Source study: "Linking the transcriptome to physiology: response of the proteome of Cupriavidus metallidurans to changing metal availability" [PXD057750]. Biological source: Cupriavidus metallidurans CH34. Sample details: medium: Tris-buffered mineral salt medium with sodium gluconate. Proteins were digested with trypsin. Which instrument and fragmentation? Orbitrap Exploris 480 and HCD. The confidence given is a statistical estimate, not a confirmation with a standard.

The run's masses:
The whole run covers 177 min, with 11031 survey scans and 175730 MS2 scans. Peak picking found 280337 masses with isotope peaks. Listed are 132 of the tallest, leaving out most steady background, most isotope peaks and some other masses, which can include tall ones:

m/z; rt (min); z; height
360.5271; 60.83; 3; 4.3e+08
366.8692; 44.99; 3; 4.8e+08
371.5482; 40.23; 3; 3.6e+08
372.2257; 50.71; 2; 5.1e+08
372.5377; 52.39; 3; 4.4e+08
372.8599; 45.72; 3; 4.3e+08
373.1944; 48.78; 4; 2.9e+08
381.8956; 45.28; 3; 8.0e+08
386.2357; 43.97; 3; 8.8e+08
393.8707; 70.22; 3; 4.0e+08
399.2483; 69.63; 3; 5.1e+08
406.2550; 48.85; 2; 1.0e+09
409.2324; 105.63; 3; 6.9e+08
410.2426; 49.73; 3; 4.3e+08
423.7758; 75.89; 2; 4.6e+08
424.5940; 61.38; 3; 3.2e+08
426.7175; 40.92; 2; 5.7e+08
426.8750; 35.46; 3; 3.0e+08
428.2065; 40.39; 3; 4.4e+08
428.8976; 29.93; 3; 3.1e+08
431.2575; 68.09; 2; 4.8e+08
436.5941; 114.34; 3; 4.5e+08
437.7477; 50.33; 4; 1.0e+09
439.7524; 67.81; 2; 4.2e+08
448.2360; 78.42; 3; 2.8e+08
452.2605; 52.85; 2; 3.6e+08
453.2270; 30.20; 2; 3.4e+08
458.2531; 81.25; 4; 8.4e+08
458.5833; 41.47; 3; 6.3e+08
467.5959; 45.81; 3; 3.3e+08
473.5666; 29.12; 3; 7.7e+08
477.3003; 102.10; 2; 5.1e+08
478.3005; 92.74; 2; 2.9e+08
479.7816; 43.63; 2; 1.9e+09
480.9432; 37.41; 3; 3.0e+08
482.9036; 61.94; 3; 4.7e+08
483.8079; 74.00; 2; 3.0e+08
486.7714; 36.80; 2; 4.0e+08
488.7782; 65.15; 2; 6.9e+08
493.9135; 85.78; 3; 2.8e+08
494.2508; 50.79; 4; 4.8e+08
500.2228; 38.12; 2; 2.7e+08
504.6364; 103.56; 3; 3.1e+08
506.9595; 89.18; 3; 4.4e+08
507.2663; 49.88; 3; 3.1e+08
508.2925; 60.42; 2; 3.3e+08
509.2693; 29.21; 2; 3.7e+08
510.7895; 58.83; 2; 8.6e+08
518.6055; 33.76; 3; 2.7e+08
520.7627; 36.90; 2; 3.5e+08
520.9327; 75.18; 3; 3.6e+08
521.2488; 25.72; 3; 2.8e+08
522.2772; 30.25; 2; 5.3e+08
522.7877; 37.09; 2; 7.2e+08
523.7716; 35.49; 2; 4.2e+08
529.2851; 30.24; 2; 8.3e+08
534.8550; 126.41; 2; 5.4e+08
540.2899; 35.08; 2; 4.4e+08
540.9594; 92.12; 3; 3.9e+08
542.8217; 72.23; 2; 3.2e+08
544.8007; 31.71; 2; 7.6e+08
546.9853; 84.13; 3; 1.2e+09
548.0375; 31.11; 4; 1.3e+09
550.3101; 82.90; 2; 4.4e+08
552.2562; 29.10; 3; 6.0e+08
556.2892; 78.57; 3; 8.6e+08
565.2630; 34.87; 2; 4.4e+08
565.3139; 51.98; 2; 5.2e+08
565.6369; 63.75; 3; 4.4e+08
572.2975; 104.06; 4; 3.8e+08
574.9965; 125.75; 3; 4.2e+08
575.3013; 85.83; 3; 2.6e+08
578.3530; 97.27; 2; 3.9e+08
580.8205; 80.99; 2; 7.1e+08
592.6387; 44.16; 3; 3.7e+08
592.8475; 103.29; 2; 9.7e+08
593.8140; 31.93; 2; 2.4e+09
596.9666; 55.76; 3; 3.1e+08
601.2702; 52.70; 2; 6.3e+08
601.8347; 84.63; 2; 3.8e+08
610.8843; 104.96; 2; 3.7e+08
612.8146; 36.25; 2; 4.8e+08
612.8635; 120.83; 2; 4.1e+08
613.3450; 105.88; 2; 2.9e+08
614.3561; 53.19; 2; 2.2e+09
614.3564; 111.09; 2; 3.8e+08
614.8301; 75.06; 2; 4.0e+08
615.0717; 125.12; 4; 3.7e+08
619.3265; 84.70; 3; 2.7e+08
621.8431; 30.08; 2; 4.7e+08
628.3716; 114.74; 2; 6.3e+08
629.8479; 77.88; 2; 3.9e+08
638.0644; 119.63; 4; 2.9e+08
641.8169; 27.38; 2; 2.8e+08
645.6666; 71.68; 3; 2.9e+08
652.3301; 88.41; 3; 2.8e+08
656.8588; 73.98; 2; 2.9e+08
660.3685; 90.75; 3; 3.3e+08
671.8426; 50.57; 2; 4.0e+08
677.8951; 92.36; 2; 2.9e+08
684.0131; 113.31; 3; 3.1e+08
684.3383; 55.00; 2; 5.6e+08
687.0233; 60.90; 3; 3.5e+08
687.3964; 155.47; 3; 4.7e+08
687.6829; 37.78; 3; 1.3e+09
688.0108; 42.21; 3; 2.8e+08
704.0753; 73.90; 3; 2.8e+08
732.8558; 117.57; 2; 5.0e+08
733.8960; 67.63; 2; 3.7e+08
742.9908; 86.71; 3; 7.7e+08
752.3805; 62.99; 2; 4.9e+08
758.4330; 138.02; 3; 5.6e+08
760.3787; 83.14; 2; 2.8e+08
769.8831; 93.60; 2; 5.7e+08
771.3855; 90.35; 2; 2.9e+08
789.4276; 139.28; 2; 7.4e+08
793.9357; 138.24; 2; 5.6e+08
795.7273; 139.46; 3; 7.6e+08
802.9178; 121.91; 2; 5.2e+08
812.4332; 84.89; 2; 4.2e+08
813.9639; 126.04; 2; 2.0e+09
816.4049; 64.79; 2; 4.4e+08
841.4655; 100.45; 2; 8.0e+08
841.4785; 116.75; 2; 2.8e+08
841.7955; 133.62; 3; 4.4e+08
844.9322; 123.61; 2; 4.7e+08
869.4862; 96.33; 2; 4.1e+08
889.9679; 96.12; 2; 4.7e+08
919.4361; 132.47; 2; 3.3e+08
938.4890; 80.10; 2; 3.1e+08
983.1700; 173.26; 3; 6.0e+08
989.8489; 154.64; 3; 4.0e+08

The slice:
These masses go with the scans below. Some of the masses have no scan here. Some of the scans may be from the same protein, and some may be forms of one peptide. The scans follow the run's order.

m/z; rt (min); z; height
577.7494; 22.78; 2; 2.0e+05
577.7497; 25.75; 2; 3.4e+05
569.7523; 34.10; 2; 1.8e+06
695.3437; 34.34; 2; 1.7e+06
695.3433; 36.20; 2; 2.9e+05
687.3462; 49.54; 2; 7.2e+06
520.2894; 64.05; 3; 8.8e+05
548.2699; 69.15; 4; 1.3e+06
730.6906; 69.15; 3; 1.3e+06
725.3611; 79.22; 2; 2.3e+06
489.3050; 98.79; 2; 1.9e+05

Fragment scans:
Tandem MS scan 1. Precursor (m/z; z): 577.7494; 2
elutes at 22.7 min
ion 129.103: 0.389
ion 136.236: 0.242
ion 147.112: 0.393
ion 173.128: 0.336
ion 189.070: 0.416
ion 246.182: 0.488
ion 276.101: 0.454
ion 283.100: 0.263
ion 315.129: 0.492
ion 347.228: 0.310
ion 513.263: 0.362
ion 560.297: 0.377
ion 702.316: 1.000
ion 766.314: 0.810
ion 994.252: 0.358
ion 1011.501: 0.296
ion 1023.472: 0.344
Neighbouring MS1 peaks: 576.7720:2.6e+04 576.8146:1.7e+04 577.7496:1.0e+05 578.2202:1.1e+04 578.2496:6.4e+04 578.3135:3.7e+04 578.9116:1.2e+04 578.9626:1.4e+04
Ion assignments: {"766.314": "y7", "1023.472": "y10", "189.070": "b2", "276.101": "b3", "702.316": "y7-CH4SO"}
Hits: {"MGSIGAM(ox)DSNR": "90%"}

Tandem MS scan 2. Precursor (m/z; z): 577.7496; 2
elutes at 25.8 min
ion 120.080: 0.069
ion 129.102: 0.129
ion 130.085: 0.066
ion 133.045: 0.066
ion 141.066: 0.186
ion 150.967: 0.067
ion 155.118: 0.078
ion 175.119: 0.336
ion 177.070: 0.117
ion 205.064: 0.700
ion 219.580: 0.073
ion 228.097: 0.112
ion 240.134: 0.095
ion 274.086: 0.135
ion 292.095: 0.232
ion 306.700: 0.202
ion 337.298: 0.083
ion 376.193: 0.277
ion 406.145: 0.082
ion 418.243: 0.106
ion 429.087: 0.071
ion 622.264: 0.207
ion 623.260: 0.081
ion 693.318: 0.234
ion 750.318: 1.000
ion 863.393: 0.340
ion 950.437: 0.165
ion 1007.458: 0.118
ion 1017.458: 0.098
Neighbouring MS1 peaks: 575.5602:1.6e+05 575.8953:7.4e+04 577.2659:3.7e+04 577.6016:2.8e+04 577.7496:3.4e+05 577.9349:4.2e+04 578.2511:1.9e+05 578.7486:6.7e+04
Ion assignments: {"175.119": "y1", "376.193": "y3", "622.264": "y5", "750.318": "y7", "863.393": "y8", "950.437": "y9", "1007.458": "y10", "205.064": "b2", "292.095": "b3", "141.066": "b2-CH4SO", "228.097": "b3-CH4SO", "274.086": "b3-H2O", "177.070": "a2"}
Hits: {"M(ox)GSIGAMDSNR": "99%"}

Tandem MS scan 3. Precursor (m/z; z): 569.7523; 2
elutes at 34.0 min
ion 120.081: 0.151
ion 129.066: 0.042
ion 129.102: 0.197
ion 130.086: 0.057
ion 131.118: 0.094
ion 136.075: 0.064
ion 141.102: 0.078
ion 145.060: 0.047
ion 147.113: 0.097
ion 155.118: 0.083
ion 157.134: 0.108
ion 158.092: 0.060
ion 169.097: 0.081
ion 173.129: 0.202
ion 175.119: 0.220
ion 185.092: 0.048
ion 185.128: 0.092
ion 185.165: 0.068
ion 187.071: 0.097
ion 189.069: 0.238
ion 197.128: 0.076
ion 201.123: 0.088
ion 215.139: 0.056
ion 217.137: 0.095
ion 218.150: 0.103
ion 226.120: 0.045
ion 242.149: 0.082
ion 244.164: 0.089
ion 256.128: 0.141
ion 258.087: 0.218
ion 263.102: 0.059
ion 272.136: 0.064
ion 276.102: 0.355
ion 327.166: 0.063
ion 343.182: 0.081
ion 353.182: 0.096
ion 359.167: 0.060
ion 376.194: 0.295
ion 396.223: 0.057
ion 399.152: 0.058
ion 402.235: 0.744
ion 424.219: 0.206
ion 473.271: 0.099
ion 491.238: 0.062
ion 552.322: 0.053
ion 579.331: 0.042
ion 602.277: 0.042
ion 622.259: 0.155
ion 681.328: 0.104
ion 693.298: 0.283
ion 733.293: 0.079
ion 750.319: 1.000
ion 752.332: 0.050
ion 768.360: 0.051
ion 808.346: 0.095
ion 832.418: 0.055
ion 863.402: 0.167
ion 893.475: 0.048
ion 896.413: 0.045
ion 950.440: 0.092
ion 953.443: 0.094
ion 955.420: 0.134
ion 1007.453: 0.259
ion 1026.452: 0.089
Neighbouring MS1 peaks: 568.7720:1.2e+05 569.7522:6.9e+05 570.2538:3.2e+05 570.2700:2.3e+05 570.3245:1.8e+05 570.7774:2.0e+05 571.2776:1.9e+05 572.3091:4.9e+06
Against scan 1, the neutral mass is about 15.99 Da lighter. The peaks in common include scan 1's b2 and b3. Shifted by that mass: that scan's y7 to 750.319.
Ion assignments: {"175.119": "y1", "376.194": "y3", "622.259": "y5", "693.298": "y6", "750.319": "y7", "863.402": "y8", "950.440": "y9", "1007.453": "y10", "189.069": "b2", "276.102": "b3", "158.092": "y1-NH3", "272.136": "y2-NH3", "359.167": "y3-NH3", "733.293": "y7-NH3", "258.087": "b3-H2O", "129.066": "internal GA", "145.060": "internal GS", "173.129": "internal SI-CO", "201.123": "internal SI", "242.149": "internal IGA"}
Hits: {"MGSIGAMDSNR": "99%"}

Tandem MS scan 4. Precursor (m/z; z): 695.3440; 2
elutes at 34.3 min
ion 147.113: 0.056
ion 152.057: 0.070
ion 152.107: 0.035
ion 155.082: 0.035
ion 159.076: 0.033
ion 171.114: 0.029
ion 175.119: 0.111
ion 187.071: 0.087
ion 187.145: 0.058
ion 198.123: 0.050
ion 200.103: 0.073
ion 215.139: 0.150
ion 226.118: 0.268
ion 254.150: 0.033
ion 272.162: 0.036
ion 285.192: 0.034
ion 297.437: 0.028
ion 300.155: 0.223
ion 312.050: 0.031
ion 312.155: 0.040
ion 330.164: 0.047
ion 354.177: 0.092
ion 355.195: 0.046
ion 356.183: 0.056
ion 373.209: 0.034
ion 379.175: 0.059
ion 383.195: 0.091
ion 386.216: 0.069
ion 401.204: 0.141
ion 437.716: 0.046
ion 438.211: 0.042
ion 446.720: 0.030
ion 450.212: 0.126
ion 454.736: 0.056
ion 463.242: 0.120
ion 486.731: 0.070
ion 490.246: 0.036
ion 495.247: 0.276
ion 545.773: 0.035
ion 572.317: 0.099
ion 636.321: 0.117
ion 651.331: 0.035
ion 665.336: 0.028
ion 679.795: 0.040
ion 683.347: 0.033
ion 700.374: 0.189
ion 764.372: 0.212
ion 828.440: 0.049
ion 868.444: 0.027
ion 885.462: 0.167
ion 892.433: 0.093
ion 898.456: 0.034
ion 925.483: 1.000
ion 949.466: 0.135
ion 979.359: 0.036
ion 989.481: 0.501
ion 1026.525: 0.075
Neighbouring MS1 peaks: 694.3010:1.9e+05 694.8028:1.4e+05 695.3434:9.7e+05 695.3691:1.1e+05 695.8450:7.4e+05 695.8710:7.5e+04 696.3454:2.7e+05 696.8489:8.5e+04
Ion assignments: {"175.119": "y1", "379.175": "y3", "450.212": "y4", "636.321": "y6", "764.372": "y7", "892.433": "y8", "446.720": "y8++", "989.481": "y9", "495.247": "y9++", "545.773": "y10++", "187.071": "b2", "300.155": "b3", "401.204": "b4", "386.216": "y4-CH4SO", "572.317": "y6-CH4SO", "700.374": "y7-CH4SO", "437.716": "y8-H2O++", "438.211": "y8-NH3++", "925.483": "y9-CH4SO", "486.731": "y9-NH3++", "383.195": "b4-H2O", "159.076": "a2", "272.162": "a3", "373.209": "a4", "171.114": "internal VA", "187.145": "internal LT-CO", "198.123": "internal PQ-CO", "215.139": "internal LT", "226.118": "internal PQ", "312.155": "internal DLT-H2O", "330.164": "internal DLT", "354.177": "internal PQQ"}
Hits: {"ADLTPQQSVAGM(ox)R": "99%"}

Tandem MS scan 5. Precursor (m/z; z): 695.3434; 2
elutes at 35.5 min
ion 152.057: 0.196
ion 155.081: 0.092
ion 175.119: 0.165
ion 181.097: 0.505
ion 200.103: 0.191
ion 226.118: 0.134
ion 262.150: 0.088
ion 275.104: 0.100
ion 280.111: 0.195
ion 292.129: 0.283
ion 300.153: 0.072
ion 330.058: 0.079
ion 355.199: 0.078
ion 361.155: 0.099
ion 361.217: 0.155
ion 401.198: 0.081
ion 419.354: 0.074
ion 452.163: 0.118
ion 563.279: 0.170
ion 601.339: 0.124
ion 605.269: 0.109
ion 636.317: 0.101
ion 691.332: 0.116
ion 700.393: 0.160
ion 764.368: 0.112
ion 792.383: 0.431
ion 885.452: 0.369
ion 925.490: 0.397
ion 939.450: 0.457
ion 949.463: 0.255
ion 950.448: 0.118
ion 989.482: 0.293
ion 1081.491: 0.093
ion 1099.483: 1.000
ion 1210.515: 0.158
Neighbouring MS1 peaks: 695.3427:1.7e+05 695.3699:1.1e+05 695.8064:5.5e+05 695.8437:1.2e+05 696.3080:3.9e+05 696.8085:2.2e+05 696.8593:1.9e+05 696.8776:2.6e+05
The same precursor as scan 4. The peaks in common include scan 4's b3, b4, y1, y6, y7 and y9.
Ion assignments: {"175.119": "y1", "636.317": "y6", "764.368": "y7", "989.482": "y9", "300.153": "b3", "401.198": "b4"}
Hits: {"ADLTPQQSVAGM(ox)R": "90%"}
Probably mixed in: YQC(cam)FTQSDVSR/2 at m/z 695.81, with y2 262.150, b2 292.129, y3 361.217, y5 563.279, y6 691.332, y7 792.383, y8 939.450, y9 1099.483

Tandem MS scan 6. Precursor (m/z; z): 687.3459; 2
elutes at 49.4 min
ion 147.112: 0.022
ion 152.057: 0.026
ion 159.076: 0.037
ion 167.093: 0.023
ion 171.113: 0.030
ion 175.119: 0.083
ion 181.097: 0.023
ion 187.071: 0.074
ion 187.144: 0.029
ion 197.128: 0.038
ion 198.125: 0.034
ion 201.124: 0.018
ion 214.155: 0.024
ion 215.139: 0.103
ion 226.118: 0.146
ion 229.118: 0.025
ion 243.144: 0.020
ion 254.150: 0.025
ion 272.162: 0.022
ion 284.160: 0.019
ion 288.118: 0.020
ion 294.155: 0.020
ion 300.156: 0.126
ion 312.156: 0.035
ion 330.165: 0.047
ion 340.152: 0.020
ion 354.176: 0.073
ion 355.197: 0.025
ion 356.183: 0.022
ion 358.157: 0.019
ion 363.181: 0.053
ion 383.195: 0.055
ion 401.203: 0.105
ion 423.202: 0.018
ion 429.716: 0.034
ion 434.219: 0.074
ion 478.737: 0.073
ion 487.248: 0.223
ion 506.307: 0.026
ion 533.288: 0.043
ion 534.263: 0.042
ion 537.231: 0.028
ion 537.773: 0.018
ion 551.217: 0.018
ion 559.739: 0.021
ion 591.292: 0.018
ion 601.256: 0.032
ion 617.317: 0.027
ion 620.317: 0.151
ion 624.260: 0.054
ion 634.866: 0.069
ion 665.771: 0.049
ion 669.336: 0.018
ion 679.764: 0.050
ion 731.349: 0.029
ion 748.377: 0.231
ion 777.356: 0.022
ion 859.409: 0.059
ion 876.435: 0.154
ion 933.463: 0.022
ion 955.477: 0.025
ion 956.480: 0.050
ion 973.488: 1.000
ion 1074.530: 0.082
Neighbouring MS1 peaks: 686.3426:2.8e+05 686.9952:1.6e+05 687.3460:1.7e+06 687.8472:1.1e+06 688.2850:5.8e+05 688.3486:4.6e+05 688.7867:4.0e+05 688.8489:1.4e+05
Relative to scan 5, this peptide measures about 15.99 Da lighter. Shared peaks include scan 5's b3, b4 and y1. Moved by the same mass: that scan's y6 to 620.317, y7 to 748.377, y9 to 973.488.
Ion assignments: {"175.119": "y1", "363.181": "y3", "434.219": "y4", "533.288": "y5", "620.317": "y6", "748.377": "y7", "876.435": "y8", "973.488": "y9", "487.248": "y9++", "1074.530": "y10", "537.773": "y10++", "187.071": "b2", "300.156": "b3", "401.203": "b4", "731.349": "y7-NH3", "859.409": "y8-NH3", "429.716": "y8-H2O++", "955.477": "y9-H2O", "478.737": "y9-NH3++", "383.195": "b4-H2O", "159.076": "a2", "272.162": "a3", "171.113": "internal VA", "187.144": "internal LT-CO", "197.128": "internal LT-H2O", "198.125": "internal PQ-CO", "201.124": "internal DL-CO", "215.139": "internal LT", "226.118": "internal PQ", "229.118": "internal DL", "312.156": "internal DLT-H2O", "330.165": "internal DLT", "354.176": "internal PQQ"}
Hits: {"ADLTPQQSVAGMR": "99%"}

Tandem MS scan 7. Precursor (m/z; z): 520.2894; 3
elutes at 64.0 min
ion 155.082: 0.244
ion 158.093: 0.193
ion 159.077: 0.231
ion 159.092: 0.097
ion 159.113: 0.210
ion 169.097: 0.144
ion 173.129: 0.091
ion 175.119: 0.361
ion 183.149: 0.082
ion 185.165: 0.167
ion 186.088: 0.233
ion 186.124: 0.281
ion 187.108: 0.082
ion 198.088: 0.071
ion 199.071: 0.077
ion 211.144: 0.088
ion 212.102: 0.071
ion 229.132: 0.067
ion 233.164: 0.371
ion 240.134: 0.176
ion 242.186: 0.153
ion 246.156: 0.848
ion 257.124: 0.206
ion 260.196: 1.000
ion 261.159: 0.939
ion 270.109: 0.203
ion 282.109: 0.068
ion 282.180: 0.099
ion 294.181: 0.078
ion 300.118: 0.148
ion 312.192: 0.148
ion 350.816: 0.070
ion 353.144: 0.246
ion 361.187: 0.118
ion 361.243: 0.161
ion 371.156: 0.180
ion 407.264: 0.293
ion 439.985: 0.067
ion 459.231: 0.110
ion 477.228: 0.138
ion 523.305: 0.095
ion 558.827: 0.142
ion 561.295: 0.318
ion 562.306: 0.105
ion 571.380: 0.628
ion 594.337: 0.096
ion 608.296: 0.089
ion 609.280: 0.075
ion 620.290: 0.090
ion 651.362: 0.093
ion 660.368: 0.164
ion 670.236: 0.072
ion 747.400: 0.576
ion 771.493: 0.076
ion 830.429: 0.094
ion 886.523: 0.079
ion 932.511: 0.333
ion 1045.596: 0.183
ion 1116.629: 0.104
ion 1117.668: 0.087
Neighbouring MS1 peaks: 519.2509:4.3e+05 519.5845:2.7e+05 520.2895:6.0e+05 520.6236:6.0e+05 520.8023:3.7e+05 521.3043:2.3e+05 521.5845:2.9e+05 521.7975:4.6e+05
Ion assignments: {"175.119": "y1", "246.156": "y2", "361.187": "y3", "561.295": "y5", "660.368": "y6", "747.400": "y7", "932.511": "y8", "1045.596": "y9", "523.305": "y9++", "1116.629": "y10", "558.827": "y10++", "594.337": "y11++", "651.362": "y12++", "159.077": "b2", "158.093": "y1-NH3", "229.132": "y2-NH3", "240.134": "b3-H2O", "257.124": "internal NAA"}
Hits: {"ASVNAALK(cam)SVSLDAR": "90%"}

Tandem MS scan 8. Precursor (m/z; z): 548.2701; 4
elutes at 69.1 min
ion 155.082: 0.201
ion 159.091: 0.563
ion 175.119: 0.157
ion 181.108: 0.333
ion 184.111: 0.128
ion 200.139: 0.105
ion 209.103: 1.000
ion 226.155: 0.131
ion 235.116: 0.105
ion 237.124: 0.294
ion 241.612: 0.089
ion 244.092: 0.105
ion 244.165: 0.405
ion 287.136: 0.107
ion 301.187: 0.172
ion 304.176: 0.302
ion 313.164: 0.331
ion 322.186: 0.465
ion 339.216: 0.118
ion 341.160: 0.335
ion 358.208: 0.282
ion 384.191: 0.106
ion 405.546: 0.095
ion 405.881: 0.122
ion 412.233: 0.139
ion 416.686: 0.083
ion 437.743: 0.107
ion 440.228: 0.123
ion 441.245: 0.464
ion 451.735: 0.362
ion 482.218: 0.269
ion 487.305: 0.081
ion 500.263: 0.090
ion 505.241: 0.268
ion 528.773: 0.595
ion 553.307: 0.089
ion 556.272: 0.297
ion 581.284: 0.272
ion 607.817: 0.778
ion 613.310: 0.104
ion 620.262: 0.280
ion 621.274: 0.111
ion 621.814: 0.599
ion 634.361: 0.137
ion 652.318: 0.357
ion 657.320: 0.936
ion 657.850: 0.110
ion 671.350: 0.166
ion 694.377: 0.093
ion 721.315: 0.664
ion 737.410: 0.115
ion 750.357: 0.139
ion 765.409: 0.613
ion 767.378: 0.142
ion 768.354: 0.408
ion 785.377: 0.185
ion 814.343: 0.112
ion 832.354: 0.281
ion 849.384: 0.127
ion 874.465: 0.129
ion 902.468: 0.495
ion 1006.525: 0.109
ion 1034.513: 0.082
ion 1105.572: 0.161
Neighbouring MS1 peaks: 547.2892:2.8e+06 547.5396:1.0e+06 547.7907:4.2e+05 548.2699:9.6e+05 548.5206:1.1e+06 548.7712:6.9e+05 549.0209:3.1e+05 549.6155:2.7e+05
Ion assignments: {"244.165": "y2", "301.187": "y3", "358.208": "y4", "505.241": "y5", "620.262": "y6", "721.315": "y7", "849.384": "y8", "209.103": "b2", "322.186": "b3", "482.218": "b4", "241.612": "b4++", "581.284": "b5", "652.318": "b6", "765.409": "b7", "902.468": "b8", "451.735": "b8++", "500.263": "b9++", "528.773": "b10++", "621.814": "b11++", "671.350": "b12++", "226.155": "y2-H2O", "441.245": "y5-CH4SO", "556.272": "y6-CH4SO", "657.320": "y7-CH4SO", "785.377": "y8-CH4SO", "832.354": "y8-NH3", "304.176": "b3-H2O", "181.108": "a2", "737.410": "a7", "874.465": "a8", "155.082": "internal PG", "235.116": "internal HP", "341.160": "internal PGW", "440.228": "internal PGWV", "159.091": "imm. W"}
Hits: {"HAIC(cam)VALHPGWVQTDM(ox)GGPK": "99%"}

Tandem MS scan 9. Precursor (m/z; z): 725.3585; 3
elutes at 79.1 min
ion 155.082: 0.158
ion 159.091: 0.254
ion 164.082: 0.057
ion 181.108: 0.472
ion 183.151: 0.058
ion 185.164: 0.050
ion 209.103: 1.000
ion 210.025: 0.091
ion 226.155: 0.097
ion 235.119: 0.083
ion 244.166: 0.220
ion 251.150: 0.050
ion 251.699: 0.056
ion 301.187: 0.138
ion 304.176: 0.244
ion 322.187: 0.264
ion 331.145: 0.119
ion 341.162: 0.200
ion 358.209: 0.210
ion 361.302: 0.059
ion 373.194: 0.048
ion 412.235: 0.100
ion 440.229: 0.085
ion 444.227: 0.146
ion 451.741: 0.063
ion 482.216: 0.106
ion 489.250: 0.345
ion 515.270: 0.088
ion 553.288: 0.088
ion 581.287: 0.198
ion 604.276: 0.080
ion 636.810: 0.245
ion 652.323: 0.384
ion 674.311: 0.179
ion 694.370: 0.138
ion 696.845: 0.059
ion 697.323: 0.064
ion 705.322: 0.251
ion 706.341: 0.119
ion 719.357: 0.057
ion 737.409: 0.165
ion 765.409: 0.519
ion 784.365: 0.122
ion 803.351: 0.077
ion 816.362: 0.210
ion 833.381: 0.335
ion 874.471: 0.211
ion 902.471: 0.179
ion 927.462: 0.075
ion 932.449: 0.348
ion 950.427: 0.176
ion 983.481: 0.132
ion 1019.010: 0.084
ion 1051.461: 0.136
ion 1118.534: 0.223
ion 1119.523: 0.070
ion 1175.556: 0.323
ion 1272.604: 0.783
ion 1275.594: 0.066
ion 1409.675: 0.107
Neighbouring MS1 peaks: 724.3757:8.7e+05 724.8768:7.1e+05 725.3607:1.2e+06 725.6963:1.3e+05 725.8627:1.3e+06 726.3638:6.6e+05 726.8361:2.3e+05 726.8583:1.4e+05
Against scan 8, the neutral mass is about 16.00 Da lighter. Recurring here: scan 8's b5, b6, b7, b8, b8++, y2, y3 and y4. Shifted by that mass: that scan's y5 to 489.250, y6 to 604.276, y7 to 705.322, y8 to 833.381.
Ion assignments: {"244.166": "y2", "301.187": "y3", "358.209": "y4", "489.250": "y5", "604.276": "y6", "705.322": "y7", "833.381": "y8", "932.449": "y9", "1118.534": "y10", "1175.556": "y11", "1272.604": "y12", "636.810": "y12++", "1409.675": "y13", "983.481": "y18++", "1019.010": "y19++", "209.103": "b2", "322.187": "b3", "482.216": "b4", "581.287": "b5", "652.323": "b6", "765.409": "b7", "902.471": "b8", "451.741": "b8++", "226.155": "y2-H2O", "816.362": "y8-NH3", "304.176": "b3-H2O", "181.108": "a2", "553.288": "a5", "737.409": "a7", "874.471": "a8", "719.357": "parent-H2O+++", "155.082": "internal PG", "235.119": "internal HP", "251.150": "internal LH", "331.145": "internal C(cam)VA", "341.162": "internal PGW", "373.194": "internal IC(cam)V", "440.229": "internal PGWV", "444.227": "internal AIC(cam)V", "159.091": "imm. W"}
Hits: {"HAIC(cam)VALHPGWVQTDMGGPK": "99%"}

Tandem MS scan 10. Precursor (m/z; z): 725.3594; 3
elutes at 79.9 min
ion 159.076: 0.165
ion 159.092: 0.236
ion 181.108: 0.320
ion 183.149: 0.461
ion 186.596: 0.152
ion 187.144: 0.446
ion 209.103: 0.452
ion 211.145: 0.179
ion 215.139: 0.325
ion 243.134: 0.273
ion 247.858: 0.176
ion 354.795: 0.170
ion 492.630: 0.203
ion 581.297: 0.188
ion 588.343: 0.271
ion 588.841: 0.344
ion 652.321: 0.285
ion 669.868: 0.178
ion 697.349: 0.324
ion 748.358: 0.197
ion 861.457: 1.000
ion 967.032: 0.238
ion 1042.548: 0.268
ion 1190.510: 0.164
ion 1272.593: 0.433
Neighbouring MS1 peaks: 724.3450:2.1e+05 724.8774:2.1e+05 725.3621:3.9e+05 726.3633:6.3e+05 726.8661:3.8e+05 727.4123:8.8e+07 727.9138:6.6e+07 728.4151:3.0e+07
The same precursor as scan 9. Recurring here: that scan's b2, b5, b6 and y12.
Ion assignments: {"1272.593": "y12", "209.103": "b2", "581.297": "b5", "652.321": "b6", "181.108": "a2", "159.092": "imm. W"}
Hits: {"HAIC(cam)VALHPGWVQTDMGGPK": "60%", "another sequence or form": "40%"}

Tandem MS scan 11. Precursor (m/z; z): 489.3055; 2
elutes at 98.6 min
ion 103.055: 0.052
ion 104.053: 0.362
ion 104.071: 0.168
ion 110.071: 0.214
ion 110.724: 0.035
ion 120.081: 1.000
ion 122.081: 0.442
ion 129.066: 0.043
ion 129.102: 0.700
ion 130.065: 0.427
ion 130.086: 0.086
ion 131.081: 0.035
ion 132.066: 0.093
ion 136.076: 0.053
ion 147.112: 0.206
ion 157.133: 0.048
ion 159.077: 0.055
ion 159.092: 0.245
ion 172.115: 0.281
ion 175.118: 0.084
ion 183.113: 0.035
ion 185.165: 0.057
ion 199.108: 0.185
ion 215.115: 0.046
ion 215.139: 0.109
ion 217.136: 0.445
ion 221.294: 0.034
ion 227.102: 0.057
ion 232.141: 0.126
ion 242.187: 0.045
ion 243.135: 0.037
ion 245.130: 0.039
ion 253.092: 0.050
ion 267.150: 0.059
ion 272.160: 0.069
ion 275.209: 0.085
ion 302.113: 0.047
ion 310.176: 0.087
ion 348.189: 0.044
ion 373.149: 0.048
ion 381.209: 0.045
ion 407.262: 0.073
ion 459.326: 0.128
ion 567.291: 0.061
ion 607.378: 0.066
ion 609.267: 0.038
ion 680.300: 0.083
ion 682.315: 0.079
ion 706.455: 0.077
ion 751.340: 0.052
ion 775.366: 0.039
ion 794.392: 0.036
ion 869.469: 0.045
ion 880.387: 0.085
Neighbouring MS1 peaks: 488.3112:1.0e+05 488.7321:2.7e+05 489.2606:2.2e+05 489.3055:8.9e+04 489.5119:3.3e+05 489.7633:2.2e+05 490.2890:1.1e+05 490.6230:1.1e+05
Ion assignments: no assignments
Hits: unassigned

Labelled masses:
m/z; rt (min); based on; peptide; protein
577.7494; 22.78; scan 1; MGSIGAM(ox)DSNR; Short-chain dehydrogenase/reductase SDR (Q1LS83)
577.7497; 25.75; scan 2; M(ox)GSIGAMDSNR; Short-chain dehydrogenase/reductase SDR (Q1LS83)
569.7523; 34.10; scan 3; MGSIGAMDSNR; Short-chain dehydrogenase/reductase SDR (Q1LS83)
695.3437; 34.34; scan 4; ADLTPQQSVAGM(ox)R; Short-chain dehydrogenase/reductase SDR (Q1LS83)
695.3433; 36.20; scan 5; ADLTPQQSVAGM(ox)R; Short-chain dehydrogenase/reductase SDR (Q1LS83)
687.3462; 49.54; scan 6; ADLTPQQSVAGMR; Short-chain dehydrogenase/reductase SDR (Q1LS83)
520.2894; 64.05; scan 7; ASVNAALK(cam)SVSLDAR; Short-chain dehydrogenase/reductase SDR (Q1LS83)
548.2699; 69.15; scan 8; HAIC(cam)VALHPGWVQTDM(ox)GGPK; Short-chain dehydrogenase/reductase SDR (Q1LS83)
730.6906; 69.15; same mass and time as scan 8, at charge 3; HAIC(cam)VALHPGWVQTDM(ox)GGPK; Short-chain dehydrogenase/reductase SDR (Q1LS83)
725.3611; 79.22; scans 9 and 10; HAIC(cam)VALHPGWVQTDMGGPK; Short-chain dehydrogenase/reductase SDR (Q1LS83)
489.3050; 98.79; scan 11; not assigned; -

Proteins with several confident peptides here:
- Scans 1, 2, 3, 4, 5, 6, 7, 8 and 9: 4 peptides of Short-chain dehydrogenase/reductase SDR (Rmet_0107, Q1LS83). These scans cover residues 136-146 and 155-202 of its 226 residues. Scan 10 may belong here too.